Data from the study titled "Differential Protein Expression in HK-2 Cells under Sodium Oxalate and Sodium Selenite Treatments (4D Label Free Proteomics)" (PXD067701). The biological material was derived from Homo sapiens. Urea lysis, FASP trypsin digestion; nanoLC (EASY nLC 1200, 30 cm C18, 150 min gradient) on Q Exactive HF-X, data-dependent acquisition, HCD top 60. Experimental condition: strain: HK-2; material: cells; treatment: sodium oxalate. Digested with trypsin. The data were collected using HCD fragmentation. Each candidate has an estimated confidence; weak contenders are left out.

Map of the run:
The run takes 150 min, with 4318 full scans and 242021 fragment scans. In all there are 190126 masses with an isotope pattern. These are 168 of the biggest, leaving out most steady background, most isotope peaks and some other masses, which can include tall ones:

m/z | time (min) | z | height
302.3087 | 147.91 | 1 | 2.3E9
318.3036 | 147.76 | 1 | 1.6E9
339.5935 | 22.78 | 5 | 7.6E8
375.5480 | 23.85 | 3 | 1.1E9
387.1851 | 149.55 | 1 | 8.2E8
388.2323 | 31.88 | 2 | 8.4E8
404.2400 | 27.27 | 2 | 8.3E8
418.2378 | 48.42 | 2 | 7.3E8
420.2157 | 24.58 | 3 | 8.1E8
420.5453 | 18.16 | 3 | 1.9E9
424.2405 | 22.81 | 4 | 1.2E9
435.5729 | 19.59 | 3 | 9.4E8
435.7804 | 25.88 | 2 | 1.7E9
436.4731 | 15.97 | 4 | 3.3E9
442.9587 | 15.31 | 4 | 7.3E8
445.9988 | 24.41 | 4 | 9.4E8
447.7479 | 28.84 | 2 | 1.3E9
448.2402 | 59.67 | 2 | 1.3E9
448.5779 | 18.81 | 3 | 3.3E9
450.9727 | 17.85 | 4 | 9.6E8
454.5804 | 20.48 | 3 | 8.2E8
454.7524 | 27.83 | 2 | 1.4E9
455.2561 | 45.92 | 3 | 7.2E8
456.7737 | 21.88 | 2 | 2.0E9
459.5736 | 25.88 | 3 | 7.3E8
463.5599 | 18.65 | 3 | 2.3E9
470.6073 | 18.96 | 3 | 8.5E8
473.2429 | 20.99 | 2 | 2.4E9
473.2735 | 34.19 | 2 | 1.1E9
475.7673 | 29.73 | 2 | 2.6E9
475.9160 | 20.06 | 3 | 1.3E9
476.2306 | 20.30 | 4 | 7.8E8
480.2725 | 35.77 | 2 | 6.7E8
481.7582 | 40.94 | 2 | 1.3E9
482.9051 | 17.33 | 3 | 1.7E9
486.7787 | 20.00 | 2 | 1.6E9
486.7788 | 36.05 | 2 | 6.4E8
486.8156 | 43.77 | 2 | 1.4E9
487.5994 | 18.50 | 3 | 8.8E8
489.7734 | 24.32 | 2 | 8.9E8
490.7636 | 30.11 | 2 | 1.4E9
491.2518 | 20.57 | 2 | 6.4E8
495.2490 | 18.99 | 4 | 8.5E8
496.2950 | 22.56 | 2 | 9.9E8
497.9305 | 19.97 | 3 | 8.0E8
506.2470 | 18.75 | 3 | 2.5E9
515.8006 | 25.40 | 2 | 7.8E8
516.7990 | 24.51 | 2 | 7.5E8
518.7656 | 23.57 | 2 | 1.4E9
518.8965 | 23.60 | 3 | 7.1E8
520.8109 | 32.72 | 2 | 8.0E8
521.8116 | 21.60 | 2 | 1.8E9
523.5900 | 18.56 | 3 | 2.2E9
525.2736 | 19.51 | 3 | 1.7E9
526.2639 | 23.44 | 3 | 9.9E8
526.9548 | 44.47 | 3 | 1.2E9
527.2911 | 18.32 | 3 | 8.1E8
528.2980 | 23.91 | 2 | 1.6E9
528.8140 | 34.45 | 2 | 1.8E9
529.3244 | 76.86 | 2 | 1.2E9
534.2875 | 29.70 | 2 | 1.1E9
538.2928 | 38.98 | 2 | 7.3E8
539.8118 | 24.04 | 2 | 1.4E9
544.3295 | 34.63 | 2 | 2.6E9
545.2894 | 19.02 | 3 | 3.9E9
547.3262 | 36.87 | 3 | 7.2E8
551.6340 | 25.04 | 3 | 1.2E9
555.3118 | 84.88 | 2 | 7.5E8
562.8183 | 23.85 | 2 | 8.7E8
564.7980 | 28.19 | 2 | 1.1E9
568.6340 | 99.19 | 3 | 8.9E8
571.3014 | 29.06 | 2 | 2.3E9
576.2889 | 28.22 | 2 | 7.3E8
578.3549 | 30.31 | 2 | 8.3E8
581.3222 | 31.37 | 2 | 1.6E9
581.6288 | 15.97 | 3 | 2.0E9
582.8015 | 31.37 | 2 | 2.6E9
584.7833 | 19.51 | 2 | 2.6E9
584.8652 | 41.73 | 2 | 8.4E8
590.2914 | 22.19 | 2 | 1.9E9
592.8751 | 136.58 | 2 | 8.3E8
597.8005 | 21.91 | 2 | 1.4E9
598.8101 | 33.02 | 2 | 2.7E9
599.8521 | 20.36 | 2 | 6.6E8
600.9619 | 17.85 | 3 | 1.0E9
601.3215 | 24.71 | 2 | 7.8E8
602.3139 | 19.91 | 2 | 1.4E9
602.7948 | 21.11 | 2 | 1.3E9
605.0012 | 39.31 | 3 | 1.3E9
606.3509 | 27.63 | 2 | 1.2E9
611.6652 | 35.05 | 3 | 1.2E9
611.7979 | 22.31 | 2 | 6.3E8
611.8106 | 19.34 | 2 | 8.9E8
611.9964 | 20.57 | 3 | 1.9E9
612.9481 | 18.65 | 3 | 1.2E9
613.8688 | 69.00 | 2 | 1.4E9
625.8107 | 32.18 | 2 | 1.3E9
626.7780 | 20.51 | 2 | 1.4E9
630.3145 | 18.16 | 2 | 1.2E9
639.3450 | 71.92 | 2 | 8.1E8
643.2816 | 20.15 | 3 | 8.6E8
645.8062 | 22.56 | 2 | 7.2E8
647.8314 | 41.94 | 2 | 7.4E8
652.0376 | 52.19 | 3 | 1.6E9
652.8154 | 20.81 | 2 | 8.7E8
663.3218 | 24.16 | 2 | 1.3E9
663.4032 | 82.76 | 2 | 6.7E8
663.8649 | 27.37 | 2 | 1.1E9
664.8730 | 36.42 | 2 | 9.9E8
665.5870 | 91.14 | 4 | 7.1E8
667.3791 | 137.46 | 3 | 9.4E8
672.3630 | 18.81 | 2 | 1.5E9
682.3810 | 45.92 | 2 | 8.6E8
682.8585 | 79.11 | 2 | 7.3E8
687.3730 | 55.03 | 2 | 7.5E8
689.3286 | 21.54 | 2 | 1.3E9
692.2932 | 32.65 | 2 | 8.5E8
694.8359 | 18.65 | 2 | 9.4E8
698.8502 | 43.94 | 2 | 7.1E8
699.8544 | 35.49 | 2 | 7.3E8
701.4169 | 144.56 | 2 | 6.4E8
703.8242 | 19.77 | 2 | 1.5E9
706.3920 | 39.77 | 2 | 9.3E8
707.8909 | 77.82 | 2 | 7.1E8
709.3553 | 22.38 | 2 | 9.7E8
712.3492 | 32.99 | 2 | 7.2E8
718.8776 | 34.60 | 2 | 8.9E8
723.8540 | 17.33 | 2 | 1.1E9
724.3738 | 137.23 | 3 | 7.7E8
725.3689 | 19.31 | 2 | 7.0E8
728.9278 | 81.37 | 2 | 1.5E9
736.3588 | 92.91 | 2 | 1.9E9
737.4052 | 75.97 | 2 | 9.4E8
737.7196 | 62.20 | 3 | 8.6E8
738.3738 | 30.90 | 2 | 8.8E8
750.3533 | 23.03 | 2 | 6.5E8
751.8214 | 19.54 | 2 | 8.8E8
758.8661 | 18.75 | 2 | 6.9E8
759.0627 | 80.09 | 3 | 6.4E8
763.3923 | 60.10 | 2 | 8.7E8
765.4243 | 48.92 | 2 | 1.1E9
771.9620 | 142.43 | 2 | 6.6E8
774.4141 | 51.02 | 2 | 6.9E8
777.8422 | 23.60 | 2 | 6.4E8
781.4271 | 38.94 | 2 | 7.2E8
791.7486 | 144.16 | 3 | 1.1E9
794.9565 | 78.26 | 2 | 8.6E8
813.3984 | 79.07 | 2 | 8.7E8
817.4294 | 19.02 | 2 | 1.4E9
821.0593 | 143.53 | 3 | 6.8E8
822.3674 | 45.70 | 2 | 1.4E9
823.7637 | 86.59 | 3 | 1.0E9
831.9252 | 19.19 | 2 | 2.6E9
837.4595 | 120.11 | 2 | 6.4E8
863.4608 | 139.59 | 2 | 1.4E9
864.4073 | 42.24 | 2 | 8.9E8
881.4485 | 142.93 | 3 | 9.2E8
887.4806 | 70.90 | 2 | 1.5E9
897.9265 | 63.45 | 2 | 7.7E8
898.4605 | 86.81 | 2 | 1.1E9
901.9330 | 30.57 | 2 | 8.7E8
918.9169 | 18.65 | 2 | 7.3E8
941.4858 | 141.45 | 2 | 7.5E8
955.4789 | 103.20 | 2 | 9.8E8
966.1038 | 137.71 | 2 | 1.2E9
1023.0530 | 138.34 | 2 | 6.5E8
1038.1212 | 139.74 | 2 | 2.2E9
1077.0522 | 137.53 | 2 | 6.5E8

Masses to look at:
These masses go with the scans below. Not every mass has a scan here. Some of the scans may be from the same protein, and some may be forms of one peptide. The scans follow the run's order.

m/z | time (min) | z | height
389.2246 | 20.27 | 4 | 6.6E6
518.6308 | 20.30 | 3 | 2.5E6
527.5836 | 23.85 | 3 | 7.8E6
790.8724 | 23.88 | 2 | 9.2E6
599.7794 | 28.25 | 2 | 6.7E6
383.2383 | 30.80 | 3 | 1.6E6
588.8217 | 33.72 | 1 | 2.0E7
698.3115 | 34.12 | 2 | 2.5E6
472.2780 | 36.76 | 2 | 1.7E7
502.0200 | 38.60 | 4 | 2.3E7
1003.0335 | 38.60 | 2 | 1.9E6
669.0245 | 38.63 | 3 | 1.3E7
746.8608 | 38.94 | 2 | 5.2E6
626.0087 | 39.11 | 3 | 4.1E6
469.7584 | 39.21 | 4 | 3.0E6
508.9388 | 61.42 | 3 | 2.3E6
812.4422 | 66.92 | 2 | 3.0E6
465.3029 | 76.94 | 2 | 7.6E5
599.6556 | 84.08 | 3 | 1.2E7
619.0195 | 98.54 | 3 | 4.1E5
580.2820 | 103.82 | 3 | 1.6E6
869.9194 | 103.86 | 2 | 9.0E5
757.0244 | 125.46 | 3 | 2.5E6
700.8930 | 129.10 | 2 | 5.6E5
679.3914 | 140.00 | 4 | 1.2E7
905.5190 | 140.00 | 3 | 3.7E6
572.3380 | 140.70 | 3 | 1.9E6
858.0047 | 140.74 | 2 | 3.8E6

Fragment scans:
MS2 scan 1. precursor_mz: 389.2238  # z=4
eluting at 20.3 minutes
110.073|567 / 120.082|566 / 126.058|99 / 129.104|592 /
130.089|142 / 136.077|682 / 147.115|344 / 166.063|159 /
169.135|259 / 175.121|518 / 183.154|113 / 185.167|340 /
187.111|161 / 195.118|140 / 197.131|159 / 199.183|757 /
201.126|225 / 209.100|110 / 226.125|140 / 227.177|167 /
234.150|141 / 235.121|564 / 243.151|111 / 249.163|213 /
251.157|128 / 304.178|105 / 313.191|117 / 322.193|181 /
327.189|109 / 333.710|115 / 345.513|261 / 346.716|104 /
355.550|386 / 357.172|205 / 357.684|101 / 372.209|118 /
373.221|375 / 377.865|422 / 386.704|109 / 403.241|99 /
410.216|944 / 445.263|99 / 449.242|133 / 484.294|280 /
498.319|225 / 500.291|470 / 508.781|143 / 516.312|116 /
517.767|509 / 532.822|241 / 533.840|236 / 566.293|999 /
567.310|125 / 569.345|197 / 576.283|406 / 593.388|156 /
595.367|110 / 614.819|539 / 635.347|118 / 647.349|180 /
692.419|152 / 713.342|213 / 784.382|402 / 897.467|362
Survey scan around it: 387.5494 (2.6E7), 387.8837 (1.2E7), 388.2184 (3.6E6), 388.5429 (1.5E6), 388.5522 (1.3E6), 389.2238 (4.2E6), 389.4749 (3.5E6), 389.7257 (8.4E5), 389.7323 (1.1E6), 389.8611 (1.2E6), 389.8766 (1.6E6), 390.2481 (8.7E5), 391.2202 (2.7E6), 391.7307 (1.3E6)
Leading candidate: LIVPPHLAHGESGAR (confident, 99%)
Source protein: Peptidyl-prolyl cis-trans isomerase FKBP10 (FKBP10, Q96AY3)
Peak assignments: imm(H) at 110.073 | internal-VP-CO at 169.135 | y1 at 175.121 | internal-VP at 197.131 | a2 at 199.183 | b2 at 227.177 | internal-PH at 235.121 | internal-HLA at 322.193 | y10^3 at 345.513 | y7^2 at 357.172 | y11^3 at 377.865 | y12^3 at 410.216 | internal-PPHL at 445.263 | y10^2 at 517.767 | y11^2 at 566.293 | y6 at 576.283 | y12^2 at 614.819 | y7 at 713.342 | y8 at 784.382 | y9 at 897.467

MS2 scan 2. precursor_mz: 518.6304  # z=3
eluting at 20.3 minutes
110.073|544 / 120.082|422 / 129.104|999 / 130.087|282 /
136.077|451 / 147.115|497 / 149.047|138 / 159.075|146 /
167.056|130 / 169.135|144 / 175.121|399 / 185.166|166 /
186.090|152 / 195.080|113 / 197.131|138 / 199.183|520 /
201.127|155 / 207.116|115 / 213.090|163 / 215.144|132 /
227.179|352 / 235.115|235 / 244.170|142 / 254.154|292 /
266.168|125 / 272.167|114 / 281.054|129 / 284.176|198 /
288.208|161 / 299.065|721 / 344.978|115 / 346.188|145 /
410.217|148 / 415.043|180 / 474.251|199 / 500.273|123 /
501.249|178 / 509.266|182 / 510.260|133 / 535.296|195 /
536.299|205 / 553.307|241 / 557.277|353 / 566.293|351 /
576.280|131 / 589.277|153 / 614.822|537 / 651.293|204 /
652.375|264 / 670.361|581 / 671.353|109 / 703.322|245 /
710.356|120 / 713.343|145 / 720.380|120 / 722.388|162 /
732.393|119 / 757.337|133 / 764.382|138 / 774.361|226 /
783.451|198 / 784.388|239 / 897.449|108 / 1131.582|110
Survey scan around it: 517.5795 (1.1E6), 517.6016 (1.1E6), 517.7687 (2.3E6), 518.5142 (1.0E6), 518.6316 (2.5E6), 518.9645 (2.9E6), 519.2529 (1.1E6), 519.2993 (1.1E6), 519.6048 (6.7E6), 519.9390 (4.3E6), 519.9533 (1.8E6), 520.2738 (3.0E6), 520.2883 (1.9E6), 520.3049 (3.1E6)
The same neutral mass as scan 1, at another charge and at about the same time. Recurring here: scan 1's b2, y1, y6, y7, y8, y11^2, y12^2 and y12^3.
Leading candidate: LIVPPHLAHGESGAR (confident, 99%)
Source protein: Peptidyl-prolyl cis-trans isomerase FKBP10 (FKBP10, Q96AY3)
Peak assignments: imm(H) at 110.073 | y1 at 175.121 | a2 at 199.183 | b2 at 227.179 | y12^3 at 410.217 | y5-H2O at 501.249 | y11^2 at 566.293 | y6 at 576.280 | y12^2 at 614.822 | y7 at 713.343 | y8 at 784.388 | y11 at 1131.582

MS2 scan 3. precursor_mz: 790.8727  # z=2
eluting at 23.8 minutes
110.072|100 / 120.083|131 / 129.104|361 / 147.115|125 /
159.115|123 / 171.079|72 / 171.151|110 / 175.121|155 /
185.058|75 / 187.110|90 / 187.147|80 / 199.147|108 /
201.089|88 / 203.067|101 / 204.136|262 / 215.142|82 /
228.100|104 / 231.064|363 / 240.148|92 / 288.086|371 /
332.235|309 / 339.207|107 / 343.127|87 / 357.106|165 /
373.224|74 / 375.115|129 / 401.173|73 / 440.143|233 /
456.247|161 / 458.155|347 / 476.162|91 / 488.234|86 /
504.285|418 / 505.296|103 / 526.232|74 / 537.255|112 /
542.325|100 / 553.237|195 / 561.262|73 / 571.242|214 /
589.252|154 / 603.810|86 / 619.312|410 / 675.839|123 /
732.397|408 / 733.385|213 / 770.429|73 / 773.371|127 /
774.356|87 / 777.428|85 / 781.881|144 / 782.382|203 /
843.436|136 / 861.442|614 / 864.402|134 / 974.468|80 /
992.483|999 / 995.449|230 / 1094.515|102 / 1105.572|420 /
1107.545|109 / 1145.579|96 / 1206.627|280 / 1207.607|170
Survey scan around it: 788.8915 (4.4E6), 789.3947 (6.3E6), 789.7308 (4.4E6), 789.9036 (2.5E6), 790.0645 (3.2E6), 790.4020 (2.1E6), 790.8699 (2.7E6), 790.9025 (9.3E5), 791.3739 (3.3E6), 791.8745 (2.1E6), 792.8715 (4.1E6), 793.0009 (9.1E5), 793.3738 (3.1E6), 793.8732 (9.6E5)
Leading candidate: DDGSTLMEIDGDKGK (confident, 99%)
Source protein: Actin-like protein 6A (ACTL6A, O96019)
Peak assignments: y1-H2O at 129.104 | y1 at 147.115 | y2-NH3 at 187.110 | internal-TL-CO at 187.147 | a2 at 203.067 | y2 at 204.136 | internal-TL at 215.142 | b2 at 231.064 | b3 at 288.086 | y3 at 332.235 | b4-H2O at 357.106 | b4 at 375.115 | internal-IDGD at 401.173 | b5-H2O at 458.155 | b5 at 476.162 | y9-NH3^2 at 488.234 | y5 at 504.285 | a6 at 561.262 | b6-H2O at 571.242 | b6 at 589.252 | y11^2 at 603.810 | y6 at 619.312 | y13^2 at 675.839 | y7 at 732.397 | y8-H2O at 843.436 | y8 at 861.442 | y9-H2O at 974.468 | y9 at 992.483 | y10 at 1105.572 | y11 at 1206.627

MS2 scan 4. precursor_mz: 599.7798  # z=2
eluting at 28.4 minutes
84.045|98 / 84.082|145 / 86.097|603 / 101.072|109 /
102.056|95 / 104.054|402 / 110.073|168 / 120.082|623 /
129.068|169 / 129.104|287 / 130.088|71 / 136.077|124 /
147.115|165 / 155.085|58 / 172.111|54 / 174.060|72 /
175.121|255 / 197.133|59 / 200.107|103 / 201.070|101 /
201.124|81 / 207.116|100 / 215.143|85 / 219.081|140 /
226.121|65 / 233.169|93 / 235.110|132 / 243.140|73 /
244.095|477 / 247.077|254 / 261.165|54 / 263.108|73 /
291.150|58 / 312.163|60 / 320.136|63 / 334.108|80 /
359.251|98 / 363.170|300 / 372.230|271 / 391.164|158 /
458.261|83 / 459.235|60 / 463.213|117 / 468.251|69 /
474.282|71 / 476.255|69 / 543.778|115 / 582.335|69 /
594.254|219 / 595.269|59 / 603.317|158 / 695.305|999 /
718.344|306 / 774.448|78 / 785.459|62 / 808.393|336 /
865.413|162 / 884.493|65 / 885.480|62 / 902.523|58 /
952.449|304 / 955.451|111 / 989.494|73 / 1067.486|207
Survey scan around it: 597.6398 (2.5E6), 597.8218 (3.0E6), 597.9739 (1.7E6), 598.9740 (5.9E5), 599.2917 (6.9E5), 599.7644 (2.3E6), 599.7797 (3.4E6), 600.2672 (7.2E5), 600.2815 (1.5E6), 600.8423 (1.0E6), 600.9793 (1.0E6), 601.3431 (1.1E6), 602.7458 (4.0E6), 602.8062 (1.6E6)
Leading candidate: AGDFITMQC[Carbamidomethyl]R (confident, 99%)
Source protein: Actin-like protein 6A (ACTL6A, O96019)
Peak assignments: imm(Q-NH3) at 84.045 | imm(L/I) at 86.097 | a2 at 101.072 | imm(M) at 104.054 | imm(F) at 120.082 | b2 at 129.068 | y1 at 175.121 | internal-IT at 215.143 | internal-FI-CO at 233.169 | b3 at 244.095 | internal-FI at 261.165 | a4 at 363.170 | b4 at 391.164 | y3 at 463.213 | y4 at 594.254 | y5 at 695.305 | y6 at 808.393 | y7 at 955.451

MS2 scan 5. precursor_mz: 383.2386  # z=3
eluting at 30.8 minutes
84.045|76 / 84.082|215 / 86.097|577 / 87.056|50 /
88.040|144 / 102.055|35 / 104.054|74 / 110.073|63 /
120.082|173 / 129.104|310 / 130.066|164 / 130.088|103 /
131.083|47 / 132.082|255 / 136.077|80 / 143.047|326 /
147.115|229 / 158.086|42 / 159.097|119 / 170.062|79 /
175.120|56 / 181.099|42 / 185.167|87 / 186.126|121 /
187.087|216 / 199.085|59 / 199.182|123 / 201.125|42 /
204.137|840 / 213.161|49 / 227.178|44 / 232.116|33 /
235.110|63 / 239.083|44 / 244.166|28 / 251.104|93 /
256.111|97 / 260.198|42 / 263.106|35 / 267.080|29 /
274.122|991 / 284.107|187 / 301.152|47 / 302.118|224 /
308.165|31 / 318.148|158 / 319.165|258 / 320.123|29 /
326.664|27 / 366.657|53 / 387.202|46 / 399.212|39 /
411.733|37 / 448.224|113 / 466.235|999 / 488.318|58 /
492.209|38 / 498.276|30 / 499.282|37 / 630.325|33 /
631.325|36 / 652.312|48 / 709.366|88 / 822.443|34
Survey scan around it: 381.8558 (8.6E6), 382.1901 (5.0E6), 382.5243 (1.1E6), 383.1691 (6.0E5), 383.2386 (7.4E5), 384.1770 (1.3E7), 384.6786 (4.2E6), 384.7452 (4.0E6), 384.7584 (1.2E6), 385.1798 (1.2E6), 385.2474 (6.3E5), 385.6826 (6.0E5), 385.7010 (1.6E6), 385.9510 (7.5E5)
Leading candidate: VLLIDVHNPK (possible, 55%)
Source protein: Peptidyl-prolyl cis-trans isomerase FKBP10 (FKBP10, Q96AY3), if the peptide is right
Peak assignments: imm(K-NH3) at 84.082 | imm(L/I) at 86.097 | imm(N) at 87.056 | imm(D) at 88.040 | imm(H) at 110.073 | y1-H2O at 129.104 | y1-NH3 at 130.088 | y1 at 147.115 | a2 at 185.167 | b2 at 213.161 | y2 at 244.166 | y7^2 at 411.733 | y6 at 709.366 | y7 at 822.443

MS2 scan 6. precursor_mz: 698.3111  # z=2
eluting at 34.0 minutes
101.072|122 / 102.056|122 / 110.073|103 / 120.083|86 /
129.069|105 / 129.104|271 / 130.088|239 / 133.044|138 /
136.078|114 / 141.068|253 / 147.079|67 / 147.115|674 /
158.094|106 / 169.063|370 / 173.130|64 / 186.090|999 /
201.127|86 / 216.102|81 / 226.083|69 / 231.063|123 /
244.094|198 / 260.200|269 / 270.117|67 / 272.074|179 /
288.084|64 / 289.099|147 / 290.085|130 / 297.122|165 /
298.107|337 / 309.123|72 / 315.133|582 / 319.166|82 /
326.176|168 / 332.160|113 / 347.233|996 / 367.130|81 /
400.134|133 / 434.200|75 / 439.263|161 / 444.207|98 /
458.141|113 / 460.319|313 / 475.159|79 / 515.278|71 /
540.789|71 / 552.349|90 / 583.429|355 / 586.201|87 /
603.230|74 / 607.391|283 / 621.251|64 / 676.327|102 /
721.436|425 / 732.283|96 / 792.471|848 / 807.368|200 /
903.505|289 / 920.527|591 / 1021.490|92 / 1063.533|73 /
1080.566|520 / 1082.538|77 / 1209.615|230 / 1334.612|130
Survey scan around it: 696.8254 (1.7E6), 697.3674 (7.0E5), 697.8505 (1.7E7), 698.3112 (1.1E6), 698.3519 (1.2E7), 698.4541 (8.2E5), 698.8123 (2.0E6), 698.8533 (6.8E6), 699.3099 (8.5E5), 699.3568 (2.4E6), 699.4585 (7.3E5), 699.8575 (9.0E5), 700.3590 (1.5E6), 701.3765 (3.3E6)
Against scan 3, the neutral mass is about 185.12 Da lighter. The peaks in common include that scan's b2, b3 and y1. Shifted by that mass: scan 3's y5 to 319.166 (y3 here), y6 to 434.200 (y4 here), y8 to 676.327 (y6 here), y9 to 807.368 (y7 here), y11 to 1021.490 (y9 here).
Leading candidate: DDGSTLMEIDGDK (probable, 90%)
Source protein: Actin-like protein 6A (ACTL6A, O96019)
Peak assignments: imm(E) at 102.056 | y1-H2O at 129.104 | y1-NH3 at 130.088 | y1 at 147.115 | b2 at 231.063 | b3 at 288.084 | y3 at 319.166 | y4 at 434.200 | y6 at 676.327 | y7 at 807.368 | y9 at 1021.490

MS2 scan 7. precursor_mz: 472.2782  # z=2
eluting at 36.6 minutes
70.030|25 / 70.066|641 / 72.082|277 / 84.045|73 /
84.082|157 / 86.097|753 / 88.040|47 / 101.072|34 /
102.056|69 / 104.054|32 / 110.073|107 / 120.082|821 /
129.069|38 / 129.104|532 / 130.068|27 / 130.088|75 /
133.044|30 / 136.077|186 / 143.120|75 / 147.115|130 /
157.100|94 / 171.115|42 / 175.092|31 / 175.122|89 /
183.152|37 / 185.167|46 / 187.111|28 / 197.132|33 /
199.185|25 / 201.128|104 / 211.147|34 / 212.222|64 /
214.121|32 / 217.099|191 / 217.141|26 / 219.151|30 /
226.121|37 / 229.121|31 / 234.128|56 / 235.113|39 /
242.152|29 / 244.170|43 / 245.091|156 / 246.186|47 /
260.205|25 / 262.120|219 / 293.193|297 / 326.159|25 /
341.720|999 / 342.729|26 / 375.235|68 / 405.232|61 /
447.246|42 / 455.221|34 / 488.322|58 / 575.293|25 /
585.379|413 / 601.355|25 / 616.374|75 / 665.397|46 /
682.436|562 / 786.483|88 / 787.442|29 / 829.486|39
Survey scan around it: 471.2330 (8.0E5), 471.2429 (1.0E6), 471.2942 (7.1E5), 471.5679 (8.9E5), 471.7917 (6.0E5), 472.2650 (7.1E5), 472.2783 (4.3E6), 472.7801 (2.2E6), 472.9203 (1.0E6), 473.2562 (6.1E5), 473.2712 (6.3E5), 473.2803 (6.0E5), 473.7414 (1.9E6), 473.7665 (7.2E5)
Leading candidate: FNPPIISR (probable, 95%)
Source protein: Coagulation factor V (F5, P12259)
Peak assignments: imm(P) at 70.066 | imm(L/I) at 86.097 | imm(F) at 120.082 | y1 at 175.122 | internal-PI-CO at 183.152 | internal-PI at 211.147 | a2 at 234.128 | b2-NH3 at 245.091 | b2 at 262.120 | y5^2 at 293.193 | y6^2 at 341.720 | y3 at 375.235 | y4 at 488.322 | y5 at 585.379 | y6-NH3 at 665.397 | y6 at 682.436

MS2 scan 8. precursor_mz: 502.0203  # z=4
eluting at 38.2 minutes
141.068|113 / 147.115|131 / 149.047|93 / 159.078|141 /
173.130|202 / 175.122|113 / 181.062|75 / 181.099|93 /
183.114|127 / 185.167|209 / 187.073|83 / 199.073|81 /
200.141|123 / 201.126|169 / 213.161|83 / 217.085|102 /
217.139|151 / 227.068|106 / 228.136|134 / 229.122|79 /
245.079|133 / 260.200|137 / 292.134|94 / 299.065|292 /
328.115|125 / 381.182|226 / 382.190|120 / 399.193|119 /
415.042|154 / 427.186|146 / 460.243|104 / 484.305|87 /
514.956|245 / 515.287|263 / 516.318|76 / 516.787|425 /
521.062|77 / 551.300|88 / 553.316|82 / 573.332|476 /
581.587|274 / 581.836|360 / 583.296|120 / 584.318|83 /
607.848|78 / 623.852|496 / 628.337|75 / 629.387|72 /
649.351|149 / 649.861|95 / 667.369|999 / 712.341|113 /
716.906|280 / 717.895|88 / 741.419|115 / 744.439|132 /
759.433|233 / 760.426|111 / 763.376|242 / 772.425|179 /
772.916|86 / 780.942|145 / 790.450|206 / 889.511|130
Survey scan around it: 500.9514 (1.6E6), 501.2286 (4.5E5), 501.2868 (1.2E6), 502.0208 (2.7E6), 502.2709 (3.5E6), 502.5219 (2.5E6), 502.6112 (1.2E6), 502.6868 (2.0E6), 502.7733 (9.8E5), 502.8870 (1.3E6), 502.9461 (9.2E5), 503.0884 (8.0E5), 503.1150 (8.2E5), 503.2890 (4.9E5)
Leading candidate: EDTVQVSTLLRPPHC[Carbamidomethyl]PR (confident, 99%)
Source protein: Peptidyl-prolyl cis-trans isomerase FKBP10 (FKBP10, Q96AY3)
Peak assignments: y1 at 175.122 | a2 at 217.085 | b2-H2O at 227.068 | b2 at 245.079 | b3-H2O at 328.115 | y6^2 at 382.190 | b4-H2O at 427.186 | y7^2 at 460.243 | y8^2 at 516.787 | y9^2 at 573.332 | y10^2 at 623.852 | y11^2 at 667.369 | y12^2 at 716.906 | y6 at 763.376 | y13-NH3^2 at 772.425 | y13^2 at 780.942

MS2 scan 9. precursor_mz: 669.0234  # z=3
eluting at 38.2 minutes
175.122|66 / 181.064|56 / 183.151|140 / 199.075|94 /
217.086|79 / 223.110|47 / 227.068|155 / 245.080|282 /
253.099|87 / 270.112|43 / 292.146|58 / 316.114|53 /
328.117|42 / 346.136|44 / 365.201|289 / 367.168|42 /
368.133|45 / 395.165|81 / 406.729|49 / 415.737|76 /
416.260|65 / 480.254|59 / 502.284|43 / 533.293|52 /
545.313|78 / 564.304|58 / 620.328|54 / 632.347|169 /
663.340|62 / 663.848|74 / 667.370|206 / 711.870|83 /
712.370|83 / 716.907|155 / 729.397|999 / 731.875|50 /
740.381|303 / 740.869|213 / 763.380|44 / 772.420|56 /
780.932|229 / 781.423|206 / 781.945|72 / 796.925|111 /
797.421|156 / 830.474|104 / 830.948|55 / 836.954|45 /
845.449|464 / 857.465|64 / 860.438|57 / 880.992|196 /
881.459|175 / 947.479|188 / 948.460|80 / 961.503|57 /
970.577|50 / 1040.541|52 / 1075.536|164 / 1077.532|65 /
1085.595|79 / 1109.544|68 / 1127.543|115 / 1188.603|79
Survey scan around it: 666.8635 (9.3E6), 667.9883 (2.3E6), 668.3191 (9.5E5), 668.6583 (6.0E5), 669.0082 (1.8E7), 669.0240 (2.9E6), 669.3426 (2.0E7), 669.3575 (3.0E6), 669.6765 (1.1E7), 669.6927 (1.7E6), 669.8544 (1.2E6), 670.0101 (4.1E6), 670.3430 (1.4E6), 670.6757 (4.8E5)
The same neutral mass as scan 8, at another charge and at about the same time. Shared peaks include scan 8's b2, y1, y6, y11^2, y12^2 and y13^2.
Leading candidate: EDTVQVSTLLRPPHC[Carbamidomethyl]PR (probable, 90%)
Source protein: Peptidyl-prolyl cis-trans isomerase FKBP10 (FKBP10, Q96AY3)
Peak assignments: y1 at 175.122 | a2 at 217.086 | b2-H2O at 227.068 | b2 at 245.080 | b3-H2O at 328.117 | b3 at 346.136 | parent-NH3^3 at 663.340 | y11^2 at 667.370 | y12^2 at 716.907 | y6 at 763.380 | y13-NH3^2 at 772.420 | y13^2 at 780.932 | y14^2 at 830.474 | y15^2 at 880.992
Likely co-fragmented peptide: EDAPIGPHLQSMPSEQIR [z=3] - y4 at 545.313 | y5 at 632.347 | y6 at 729.397 | y7 at 860.438 | y8 at 947.479 | y9 at 1075.536

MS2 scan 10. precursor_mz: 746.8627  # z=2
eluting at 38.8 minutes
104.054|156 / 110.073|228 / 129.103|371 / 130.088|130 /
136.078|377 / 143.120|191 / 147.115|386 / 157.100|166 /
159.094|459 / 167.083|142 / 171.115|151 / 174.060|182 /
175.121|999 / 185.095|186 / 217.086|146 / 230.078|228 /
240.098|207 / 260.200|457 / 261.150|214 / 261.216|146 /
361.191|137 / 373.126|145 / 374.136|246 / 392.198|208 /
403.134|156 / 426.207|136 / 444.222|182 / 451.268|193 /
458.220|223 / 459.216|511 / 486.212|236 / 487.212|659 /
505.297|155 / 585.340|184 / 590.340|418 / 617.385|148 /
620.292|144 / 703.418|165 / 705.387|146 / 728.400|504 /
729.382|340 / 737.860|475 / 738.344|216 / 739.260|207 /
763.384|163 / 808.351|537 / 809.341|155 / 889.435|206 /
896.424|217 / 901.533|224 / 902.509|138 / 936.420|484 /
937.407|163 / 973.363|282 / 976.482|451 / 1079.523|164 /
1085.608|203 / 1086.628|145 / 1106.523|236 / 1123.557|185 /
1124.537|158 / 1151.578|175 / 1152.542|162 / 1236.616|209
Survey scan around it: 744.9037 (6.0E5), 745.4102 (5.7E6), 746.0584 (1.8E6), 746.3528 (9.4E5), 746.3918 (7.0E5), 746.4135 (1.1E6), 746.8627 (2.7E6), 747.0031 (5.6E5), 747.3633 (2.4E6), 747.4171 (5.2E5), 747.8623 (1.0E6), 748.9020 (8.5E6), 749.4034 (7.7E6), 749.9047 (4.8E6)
Leading candidate: GLDTGLQGMC[Carbamidomethyl]VGER (probable, 85%)
Source protein: Peptidyl-prolyl cis-trans isomerase FKBP10 (FKBP10, Q96AY3)
Peak assignments: imm(M) at 104.054 | a2 at 143.120 | b2 at 171.115 | y1 at 175.121 | y3 at 361.191 | b5-H2O at 426.207 | y5 at 620.292 | parent-H2O^2 at 737.860 | parent-NH3^2 at 738.344 | y7 at 808.351 | y8 at 936.420 | y10 at 1106.523

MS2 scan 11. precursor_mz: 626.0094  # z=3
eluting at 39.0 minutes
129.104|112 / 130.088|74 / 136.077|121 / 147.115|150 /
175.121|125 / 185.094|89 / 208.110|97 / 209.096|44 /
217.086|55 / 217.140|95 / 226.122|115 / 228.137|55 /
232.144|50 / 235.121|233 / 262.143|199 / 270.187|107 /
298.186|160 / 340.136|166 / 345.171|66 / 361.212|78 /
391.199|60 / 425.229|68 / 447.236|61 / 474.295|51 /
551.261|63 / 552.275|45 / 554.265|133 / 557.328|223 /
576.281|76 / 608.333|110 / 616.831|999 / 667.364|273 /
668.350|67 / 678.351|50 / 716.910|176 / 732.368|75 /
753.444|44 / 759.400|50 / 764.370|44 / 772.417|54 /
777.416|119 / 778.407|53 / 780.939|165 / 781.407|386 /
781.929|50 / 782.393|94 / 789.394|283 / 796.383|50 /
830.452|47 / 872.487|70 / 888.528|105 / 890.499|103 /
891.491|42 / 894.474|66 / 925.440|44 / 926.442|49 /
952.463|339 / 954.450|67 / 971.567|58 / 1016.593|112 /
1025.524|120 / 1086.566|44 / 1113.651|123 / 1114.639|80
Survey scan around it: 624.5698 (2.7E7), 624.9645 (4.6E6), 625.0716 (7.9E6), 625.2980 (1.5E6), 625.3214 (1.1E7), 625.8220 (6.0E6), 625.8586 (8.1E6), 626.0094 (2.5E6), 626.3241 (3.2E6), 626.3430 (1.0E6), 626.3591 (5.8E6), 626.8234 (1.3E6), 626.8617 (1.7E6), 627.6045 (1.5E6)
Compared with scan 9, the neutral mass is about 129.04 Da lighter. The peaks in common include that scan's y1, y11^2, y12^2 and y13^2.
Leading candidate: DTVQVSTLLRPPHC[Carbamidomethyl]PR (probable, 90%)
Source protein: Peptidyl-prolyl cis-trans isomerase FKBP10 (FKBP10, Q96AY3)
Peak assignments: y1 at 175.121 | b2 at 217.086 | y4-H2O at 551.261 | b10^2 at 557.328 | y11^2 at 667.364 | y12^2 at 716.910 | y13-NH3^2 at 772.417 | y13^2 at 780.939 | y15-NH3^2 at 872.487 | b10 at 1113.651

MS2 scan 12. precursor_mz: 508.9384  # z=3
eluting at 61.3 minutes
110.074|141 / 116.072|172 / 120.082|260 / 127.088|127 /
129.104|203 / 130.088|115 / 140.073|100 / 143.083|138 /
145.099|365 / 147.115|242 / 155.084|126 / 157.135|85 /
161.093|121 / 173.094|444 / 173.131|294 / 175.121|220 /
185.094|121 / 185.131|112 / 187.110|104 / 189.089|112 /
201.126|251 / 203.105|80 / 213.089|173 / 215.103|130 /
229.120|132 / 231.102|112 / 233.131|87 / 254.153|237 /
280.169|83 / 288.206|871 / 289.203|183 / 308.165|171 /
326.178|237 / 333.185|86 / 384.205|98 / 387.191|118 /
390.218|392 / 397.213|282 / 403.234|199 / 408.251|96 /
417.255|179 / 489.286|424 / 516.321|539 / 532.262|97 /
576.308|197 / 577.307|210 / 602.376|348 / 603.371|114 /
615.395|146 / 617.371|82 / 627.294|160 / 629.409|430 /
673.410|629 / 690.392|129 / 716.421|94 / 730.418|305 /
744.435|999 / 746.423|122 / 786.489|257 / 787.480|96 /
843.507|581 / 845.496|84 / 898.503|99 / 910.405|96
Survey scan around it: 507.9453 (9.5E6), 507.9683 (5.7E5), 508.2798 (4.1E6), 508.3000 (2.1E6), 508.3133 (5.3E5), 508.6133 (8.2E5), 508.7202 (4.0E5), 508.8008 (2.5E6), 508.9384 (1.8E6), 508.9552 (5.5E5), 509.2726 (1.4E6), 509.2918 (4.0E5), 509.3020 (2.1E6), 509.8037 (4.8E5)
Leading candidate: IDFHNPADVVEIR (confident, 99%)
Source protein: Peptidyl-prolyl cis-trans isomerase FKBP10 (FKBP10, Q96AY3)
Peak assignments: imm(H) at 110.074 | imm(F) at 120.082 | y1 at 175.121 | a2 at 201.126 | b2 at 229.120 | y2 at 288.206 | y3 at 417.255 | y4 at 516.321 | y5 at 615.395 | b5 at 627.294 | y6 at 730.418 | y8 at 898.503 | b8 at 910.405

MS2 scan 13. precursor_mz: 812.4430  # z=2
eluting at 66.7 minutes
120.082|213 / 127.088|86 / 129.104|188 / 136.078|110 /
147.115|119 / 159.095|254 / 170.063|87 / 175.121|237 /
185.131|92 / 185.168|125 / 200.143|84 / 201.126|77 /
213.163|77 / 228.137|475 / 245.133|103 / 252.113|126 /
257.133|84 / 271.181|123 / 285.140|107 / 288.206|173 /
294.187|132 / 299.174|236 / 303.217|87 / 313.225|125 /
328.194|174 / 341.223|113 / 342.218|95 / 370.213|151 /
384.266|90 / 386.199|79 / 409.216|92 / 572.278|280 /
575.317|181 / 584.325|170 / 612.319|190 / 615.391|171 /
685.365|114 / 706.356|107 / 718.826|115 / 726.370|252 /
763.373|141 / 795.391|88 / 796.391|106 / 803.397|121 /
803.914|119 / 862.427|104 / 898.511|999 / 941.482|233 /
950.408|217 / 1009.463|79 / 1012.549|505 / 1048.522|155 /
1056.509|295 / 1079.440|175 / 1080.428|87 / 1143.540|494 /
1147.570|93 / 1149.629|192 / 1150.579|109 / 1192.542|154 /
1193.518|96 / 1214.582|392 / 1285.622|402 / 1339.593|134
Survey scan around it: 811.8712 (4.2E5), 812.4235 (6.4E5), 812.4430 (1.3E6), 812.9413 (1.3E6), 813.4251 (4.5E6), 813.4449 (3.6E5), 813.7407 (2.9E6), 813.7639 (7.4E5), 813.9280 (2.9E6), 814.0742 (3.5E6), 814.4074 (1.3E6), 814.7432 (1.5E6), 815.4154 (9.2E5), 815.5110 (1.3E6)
Compared with scan 12, the neutral mass is about 99.08 Da heavier. The peaks in common include that scan's y1, y2, y5 and y8. Shifted by that mass: scan 12's b2 to 328.194 (b3 here), b5 to 726.370 (b6 here), b8 to 1009.463 (b9 here).
Leading candidate: VIDFHNPADVVEIR (likely, 80%)
Source protein: Peptidyl-prolyl cis-trans isomerase FKBP10 (FKBP10, Q96AY3), if the peptide is right
Peak assignments: imm(F) at 120.082 | y1 at 175.121 | a2 at 185.168 | b2 at 213.163 | y2-NH3 at 271.181 | y2 at 288.206 | b3 at 328.194 | y10^2 at 575.317 | a5 at 584.325 | b5 at 612.319 | y5 at 615.391 | y12^2 at 706.356 | b6 at 726.370 | parent-NH3^2 at 803.914 | y8 at 898.511 | b9 at 1009.463 | y9 at 1012.549 | y10 at 1149.629

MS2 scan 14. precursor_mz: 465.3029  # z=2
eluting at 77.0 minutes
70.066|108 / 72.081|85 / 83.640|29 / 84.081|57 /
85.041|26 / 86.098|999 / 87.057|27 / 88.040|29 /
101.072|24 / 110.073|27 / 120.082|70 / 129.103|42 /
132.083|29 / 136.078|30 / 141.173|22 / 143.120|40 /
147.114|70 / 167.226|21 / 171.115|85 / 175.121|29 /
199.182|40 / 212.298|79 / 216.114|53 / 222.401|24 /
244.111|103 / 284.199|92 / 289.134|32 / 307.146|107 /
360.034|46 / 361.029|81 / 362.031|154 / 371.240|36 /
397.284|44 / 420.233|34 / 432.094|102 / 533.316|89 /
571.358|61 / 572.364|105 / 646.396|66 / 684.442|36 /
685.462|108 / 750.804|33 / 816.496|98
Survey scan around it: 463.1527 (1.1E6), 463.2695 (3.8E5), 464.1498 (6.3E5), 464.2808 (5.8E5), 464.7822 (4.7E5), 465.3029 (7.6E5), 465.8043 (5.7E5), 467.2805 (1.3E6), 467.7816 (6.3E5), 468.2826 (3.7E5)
Leading candidate: IGLLLIC[Carbamidomethyl]K (confident, 99%)
Source protein: Coagulation factor V (F5, P12259)
Peak assignments: imm(K-NH3) at 84.081 | imm(L/I) at 86.098 | y1-H2O at 129.103 | a2 at 143.120 | y1 at 147.114 | b2 at 171.115 | b3 at 284.199 | y2-H2O at 289.134 | y2 at 307.146 | b4 at 397.284 | y3 at 420.233 | y4 at 533.316 | y5 at 646.396

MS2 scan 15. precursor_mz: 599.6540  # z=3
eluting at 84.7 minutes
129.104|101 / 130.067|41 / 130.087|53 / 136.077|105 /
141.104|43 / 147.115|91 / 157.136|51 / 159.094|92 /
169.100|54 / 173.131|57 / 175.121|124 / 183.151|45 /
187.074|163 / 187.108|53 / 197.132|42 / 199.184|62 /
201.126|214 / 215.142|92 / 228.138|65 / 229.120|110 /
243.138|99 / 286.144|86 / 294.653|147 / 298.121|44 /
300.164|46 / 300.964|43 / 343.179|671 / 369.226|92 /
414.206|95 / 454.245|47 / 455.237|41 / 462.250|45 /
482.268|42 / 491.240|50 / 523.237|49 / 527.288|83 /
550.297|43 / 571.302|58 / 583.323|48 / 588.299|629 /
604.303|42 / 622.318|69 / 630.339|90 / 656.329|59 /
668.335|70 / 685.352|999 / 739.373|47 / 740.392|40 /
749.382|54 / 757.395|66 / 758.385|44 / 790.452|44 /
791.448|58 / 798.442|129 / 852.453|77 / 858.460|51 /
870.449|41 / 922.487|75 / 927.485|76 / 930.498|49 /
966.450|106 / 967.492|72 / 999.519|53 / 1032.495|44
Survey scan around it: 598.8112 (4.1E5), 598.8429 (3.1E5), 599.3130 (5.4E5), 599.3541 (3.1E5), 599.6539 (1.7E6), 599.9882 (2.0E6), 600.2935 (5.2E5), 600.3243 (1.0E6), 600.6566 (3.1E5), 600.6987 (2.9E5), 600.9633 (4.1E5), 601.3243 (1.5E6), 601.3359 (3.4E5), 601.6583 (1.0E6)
Leading candidate: DAVQLETLELPPGC[Carbamidomethyl]VR (confident, 99%)
Source protein: Peptidyl-prolyl cis-trans isomerase FKBP10 (FKBP10, Q96AY3)
Peak assignments: y1 at 175.121 | b2 at 187.074 | internal-TL-H2O at 197.132 | internal-TL at 215.142 | internal-VQ at 228.138 | internal-LE at 243.138 | b3 at 286.144 | y5^2 at 294.653 | y6^2 at 343.179 | b4 at 414.206 | y8-H2O^2 at 455.237 | y4 at 491.240 | b5 at 527.288 | y10^2 at 571.302 | y5 at 588.299 | b6 at 656.329 | y6-NH3 at 668.335 | y6 at 685.352 | b7-H2O at 739.373 | b7 at 757.395 | y7 at 798.442 | b8-H2O at 852.453 | b8 at 870.449 | y8 at 927.485 | b9 at 999.519

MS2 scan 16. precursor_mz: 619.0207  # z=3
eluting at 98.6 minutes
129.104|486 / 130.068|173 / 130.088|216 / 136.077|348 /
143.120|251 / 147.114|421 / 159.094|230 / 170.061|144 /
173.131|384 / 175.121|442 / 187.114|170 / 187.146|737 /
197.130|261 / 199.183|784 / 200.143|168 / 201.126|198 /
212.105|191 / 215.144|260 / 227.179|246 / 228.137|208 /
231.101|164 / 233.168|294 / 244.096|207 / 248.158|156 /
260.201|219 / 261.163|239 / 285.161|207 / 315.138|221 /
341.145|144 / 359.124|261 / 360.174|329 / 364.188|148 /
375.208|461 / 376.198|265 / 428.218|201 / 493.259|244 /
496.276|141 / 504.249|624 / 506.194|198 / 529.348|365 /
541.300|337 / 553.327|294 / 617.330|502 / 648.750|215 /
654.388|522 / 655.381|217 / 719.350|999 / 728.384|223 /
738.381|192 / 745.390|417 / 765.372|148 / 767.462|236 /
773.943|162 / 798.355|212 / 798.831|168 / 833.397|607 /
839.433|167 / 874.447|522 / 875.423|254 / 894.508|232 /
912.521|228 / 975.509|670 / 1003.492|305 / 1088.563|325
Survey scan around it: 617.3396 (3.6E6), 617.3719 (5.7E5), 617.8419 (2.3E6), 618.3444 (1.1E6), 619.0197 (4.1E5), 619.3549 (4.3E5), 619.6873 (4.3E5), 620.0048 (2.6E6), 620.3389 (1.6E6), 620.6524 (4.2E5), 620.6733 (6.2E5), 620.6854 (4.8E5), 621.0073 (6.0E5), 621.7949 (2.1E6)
Leading candidate: LLGEQIILTEQLEAER (confident, 99%)
Source protein: Protein PET117 homolog, mitochondrial (PET117, Q6UWS5)
Peak assignments: y1 at 175.121 | a2 at 199.183 | b2 at 227.179 | y6-H2O^2 at 364.188 | y3 at 375.208 | internal-LGEQ at 428.218 | y4 at 504.249 | b5 at 541.300 | y5 at 617.330 | b6 at 654.388 | y6 at 745.390 | b7 at 767.462 | y7 at 874.447 | y9 at 1088.563

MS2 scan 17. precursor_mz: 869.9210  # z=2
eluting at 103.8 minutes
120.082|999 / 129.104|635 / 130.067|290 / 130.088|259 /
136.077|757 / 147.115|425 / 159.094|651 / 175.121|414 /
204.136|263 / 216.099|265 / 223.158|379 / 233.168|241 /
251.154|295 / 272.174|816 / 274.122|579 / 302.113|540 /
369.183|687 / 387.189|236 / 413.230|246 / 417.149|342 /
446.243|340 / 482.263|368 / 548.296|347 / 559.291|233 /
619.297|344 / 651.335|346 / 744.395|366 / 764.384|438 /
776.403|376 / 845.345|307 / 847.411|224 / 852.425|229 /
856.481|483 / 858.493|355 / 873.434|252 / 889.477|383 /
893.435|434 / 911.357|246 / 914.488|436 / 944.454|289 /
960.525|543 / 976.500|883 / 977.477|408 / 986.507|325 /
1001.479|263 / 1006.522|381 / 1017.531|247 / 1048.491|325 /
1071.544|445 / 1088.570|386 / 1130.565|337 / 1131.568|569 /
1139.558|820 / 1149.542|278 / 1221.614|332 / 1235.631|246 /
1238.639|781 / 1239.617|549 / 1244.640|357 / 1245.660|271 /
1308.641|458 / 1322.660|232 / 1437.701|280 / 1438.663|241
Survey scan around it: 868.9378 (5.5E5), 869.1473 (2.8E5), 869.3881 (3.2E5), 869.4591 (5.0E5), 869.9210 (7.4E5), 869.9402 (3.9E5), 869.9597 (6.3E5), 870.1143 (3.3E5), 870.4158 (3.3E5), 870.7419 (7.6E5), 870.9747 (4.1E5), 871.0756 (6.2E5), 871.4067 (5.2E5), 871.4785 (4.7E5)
Leading candidate: DWDSFQAILDHTYK (confident, 99%)
Source protein: Actin-like protein 6A (ACTL6A, O96019)
Peak assignments: imm(F) at 120.082 | y1-H2O at 129.104 | y1-NH3 at 130.088 | imm(Y) at 136.077 | y1 at 147.115 | imm(W) at 159.094 | a2 at 274.122 | b2 at 302.113 | y6 at 776.403 | y7 at 889.477 | y8 at 960.525 | y9-NH3 at 1071.544 | y9 at 1088.570 | y10 at 1235.631 | y11 at 1322.660 | y12 at 1437.701

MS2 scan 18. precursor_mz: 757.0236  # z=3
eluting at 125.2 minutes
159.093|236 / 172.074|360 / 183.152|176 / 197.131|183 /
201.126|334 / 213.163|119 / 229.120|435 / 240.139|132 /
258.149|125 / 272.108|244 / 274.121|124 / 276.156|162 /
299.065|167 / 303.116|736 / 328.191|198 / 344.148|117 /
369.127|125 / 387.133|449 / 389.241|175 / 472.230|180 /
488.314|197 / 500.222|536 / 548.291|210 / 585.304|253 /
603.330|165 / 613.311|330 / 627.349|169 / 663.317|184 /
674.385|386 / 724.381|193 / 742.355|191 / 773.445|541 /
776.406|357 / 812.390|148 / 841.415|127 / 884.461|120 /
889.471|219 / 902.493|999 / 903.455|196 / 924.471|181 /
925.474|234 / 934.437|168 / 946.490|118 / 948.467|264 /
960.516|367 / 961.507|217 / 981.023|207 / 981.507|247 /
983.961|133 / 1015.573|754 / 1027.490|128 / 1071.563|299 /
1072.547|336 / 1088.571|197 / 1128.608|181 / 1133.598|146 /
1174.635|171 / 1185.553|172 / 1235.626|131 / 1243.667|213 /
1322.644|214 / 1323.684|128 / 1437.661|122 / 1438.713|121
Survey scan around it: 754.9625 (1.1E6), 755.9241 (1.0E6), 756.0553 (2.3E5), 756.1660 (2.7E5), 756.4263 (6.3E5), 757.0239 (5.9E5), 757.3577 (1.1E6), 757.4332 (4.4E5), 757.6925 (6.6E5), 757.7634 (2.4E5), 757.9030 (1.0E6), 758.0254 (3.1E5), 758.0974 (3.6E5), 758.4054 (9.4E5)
Against scan 17, the neutral mass is about 530.22 Da heavier. Recurring here: that scan's y6, y7, y8, y9 and y10.
Leading candidate: NGMVEDWDSFQAILDHTYK (confident, 99%)
Source protein: Actin-like protein 6A (ACTL6A, O96019)
Peak assignments: imm(W) at 159.093 | b2 at 172.074 | b3 at 303.116 | internal-VED at 344.148 | y4 at 548.291 | y5 at 663.317 | y6 at 776.406 | y13^2 at 812.390 | y7 at 889.471 | y15^2 at 934.437 | y8 at 960.516 | y16^2 at 983.961 | y9-NH3 at 1071.563 | y9 at 1088.571 | y10 at 1235.626

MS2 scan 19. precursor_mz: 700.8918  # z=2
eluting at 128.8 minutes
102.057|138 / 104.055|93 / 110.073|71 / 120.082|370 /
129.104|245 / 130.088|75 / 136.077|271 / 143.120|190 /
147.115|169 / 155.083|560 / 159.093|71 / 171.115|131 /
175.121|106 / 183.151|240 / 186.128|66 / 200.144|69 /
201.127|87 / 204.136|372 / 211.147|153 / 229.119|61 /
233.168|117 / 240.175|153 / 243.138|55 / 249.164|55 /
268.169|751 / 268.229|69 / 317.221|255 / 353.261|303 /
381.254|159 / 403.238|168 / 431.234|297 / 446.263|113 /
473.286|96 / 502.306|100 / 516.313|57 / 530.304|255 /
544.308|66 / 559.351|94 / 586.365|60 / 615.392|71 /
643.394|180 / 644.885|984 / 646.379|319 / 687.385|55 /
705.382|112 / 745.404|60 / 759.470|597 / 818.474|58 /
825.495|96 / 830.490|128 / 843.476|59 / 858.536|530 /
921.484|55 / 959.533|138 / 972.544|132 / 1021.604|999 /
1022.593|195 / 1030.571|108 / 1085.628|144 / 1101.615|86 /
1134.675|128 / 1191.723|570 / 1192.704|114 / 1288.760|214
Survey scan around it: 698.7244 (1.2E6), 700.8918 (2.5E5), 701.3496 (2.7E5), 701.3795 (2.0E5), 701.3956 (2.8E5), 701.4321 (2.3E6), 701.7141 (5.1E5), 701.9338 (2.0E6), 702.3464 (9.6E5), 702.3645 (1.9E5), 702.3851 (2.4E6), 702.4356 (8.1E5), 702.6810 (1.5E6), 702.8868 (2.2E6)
Leading candidate: GIEAAEMLLANLR (probable, 90%)
Source protein: RNA 3'-terminal phosphate cyclase (RTCA, O00442)
Peak assignments: imm(E) at 102.057 | imm(M) at 104.055 | a2 at 143.120 | b2 at 171.115 | y1 at 175.121 | y4 at 473.286 | y5 at 586.365 | y7 at 830.490 | y8 at 959.533 | y9 at 1030.571 | y10 at 1101.615

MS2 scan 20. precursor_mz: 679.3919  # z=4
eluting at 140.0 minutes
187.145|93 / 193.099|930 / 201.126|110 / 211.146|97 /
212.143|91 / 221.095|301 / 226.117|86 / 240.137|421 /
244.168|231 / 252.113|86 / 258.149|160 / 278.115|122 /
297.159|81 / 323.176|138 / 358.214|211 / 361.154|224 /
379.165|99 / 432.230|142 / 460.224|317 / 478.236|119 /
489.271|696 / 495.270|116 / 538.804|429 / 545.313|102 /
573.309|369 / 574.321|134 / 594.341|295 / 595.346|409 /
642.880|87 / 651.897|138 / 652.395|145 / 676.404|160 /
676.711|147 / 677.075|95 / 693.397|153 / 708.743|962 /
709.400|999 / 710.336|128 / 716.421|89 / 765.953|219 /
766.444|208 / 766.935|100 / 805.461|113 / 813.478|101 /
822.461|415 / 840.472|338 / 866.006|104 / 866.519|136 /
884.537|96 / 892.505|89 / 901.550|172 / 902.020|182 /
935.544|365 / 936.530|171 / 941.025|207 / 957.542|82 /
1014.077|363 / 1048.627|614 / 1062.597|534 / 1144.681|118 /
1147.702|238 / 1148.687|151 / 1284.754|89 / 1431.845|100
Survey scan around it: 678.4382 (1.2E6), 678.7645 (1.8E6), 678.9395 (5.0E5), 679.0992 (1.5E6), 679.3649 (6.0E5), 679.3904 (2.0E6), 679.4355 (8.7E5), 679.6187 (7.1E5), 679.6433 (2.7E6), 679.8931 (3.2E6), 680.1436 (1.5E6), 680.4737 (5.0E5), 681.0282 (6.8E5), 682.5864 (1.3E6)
Leading candidate: GYGTVIPPQASLVFHVLLIDVHNPK (confident, 99%)
Source protein: Peptidyl-prolyl cis-trans isomerase FKBP10 (FKBP10, Q96AY3)
Peak assignments: a2 at 193.099 | internal-TV at 201.126 | internal-IP at 211.146 | b2 at 221.095 | internal-GTV-H2O at 240.137 | y2 at 244.168 | internal-HN at 252.113 | internal-GTV at 258.149 | b3 at 278.115 | internal-PQA at 297.159 | internal-PPQ at 323.176 | y3 at 358.214 | b4-H2O at 361.154 | b4 at 379.165 | b5-H2O at 460.224 | b5 at 478.236 | y4 at 495.270 | b6-H2O at 573.309 | y5 at 594.341 | y11^2 at 642.880 | y18^3 at 676.404 | y19^3 at 708.743 | y12^2 at 716.421 | y13^2 at 765.953 | y14-H2O^2 at 813.478 | y7 at 822.461 | y15^2 at 866.006 | y16-H2O^2 at 892.505 | y8 at 935.544 | y18^2 at 1014.077 | y9 at 1048.627 | y19^2 at 1062.597 | y10 at 1147.702 | y11 at 1284.754 | y12 at 1431.845

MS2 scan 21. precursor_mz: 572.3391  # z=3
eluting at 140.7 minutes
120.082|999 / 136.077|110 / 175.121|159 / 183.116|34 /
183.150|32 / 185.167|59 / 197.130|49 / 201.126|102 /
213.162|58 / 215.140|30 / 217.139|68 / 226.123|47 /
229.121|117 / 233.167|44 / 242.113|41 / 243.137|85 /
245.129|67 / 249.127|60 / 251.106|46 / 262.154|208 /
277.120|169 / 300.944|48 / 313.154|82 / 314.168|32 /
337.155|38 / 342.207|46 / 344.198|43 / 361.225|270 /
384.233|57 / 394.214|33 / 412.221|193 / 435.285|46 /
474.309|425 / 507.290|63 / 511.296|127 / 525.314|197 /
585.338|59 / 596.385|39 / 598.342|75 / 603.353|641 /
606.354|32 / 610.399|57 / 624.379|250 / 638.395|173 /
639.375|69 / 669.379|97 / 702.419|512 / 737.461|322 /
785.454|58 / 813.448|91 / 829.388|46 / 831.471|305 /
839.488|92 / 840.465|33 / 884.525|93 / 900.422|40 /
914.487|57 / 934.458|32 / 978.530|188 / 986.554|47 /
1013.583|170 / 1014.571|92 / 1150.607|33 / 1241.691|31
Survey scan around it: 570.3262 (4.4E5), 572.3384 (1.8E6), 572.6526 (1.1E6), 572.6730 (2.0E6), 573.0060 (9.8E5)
Leading candidate: VPGSAVLLFEVELVSR (confident, 99%)
Source protein: Peptidyl-prolyl cis-trans isomerase FKBP10 (FKBP10, Q96AY3)
Peak assignments: imm(F) at 120.082 | y1 at 175.121 | internal-VL-CO at 185.167 | b2 at 197.130 | internal-EV-CO at 201.126 | internal-VL at 213.162 | internal-EL-CO at 215.140 | internal-EV at 229.121 | internal-EL at 243.137 | y2-NH3 at 245.129 | internal-FE-CO at 249.127 | y2 at 262.154 | internal-FE at 277.120 | internal-PGSA at 313.154 | internal-VEL at 342.207 | y3-NH3 at 344.198 | y3 at 361.225 | b5-H2O at 394.214 | b5 at 412.221 | y4 at 474.309 | b6 at 511.296 | y5-H2O at 585.338 | a7 at 596.385 | y5 at 603.353 | b7-H2O at 606.354 | b7 at 624.379 | y6 at 702.419 | b8 at 737.461 | y7-H2O at 813.448 | y7 at 831.471 | b9 at 884.525 | y8 at 978.530 | b10 at 1013.583 | b12 at 1241.691

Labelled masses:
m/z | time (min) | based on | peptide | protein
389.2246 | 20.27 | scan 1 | LIVPPHLAHGESGAR | FKBP10
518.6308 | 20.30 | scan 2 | LIVPPHLAHGESGAR | FKBP10
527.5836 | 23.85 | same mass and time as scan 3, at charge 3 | DDGSTLMEIDGDKGK | ACTL6A
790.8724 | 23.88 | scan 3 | DDGSTLMEIDGDKGK | ACTL6A
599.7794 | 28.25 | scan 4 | AGDFITMQC[Carbamidomethyl]R | ACTL6A
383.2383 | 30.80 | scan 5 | VLLIDVHNPK (uncertain) | FKBP10, if the peptide is right
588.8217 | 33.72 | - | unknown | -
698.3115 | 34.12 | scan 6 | DDGSTLMEIDGDK | ACTL6A
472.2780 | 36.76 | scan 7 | FNPPIISR | F5
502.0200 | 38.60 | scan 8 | EDTVQVSTLLRPPHC[Carbamidomethyl]PR | FKBP10
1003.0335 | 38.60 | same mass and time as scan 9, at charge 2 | EDTVQVSTLLRPPHC[Carbamidomethyl]PR | FKBP10
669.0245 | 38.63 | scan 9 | EDTVQVSTLLRPPHC[Carbamidomethyl]PR | FKBP10
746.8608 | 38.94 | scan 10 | GLDTGLQGMC[Carbamidomethyl]VGER | FKBP10
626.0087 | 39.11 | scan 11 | DTVQVSTLLRPPHC[Carbamidomethyl]PR | FKBP10
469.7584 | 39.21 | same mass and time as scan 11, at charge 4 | DTVQVSTLLRPPHC[Carbamidomethyl]PR | FKBP10
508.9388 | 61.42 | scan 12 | IDFHNPADVVEIR | FKBP10
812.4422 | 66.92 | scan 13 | VIDFHNPADVVEIR (uncertain) | FKBP10, if the peptide is right
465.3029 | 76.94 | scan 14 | IGLLLIC[Carbamidomethyl]K | F5
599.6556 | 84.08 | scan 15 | DAVQLETLELPPGC[Carbamidomethyl]VR | FKBP10
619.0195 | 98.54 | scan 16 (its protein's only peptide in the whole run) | LLGEQIILTEQLEAER | PET117 (rests on one peptide)
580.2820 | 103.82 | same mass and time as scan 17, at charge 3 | DWDSFQAILDHTYK | ACTL6A
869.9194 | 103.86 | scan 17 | DWDSFQAILDHTYK | ACTL6A
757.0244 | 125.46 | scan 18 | NGMVEDWDSFQAILDHTYK | ACTL6A
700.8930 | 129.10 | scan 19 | GIEAAEMLLANLR | RTCA
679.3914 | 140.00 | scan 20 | GYGTVIPPQASLVFHVLLIDVHNPK | FKBP10
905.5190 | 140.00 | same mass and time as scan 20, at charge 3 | GYGTVIPPQASLVFHVLLIDVHNPK | FKBP10
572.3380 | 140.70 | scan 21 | VPGSAVLLFEVELVSR | FKBP10
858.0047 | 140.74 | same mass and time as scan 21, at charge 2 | VPGSAVLLFEVELVSR | FKBP10

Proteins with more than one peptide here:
- Scans 1, 2, 8, 9, 10, 11, 12, 15, 20 and 21: 8 peptides of Peptidyl-prolyl cis-trans isomerase FKBP10 (FKBP10, Q96AY3). These scans cover residues 153-169, 241-281, 371-383, 438-451, 454-468 and 470-485 of its 582 residues. Scans 5 and 13 may belong here too.
- Scans 3, 4, 6, 17 and 18: 5 peptides of Actin-like protein 6A (ACTL6A, O96019). These scans cover residues 48-62, 90-108 and 198-207 of its 429 residues.
- Scans 7 and 14: 2 peptides of Coagulation factor V (F5, P12259). These scans cover residues 520-527 and 2192-2199 of its 2224 residues.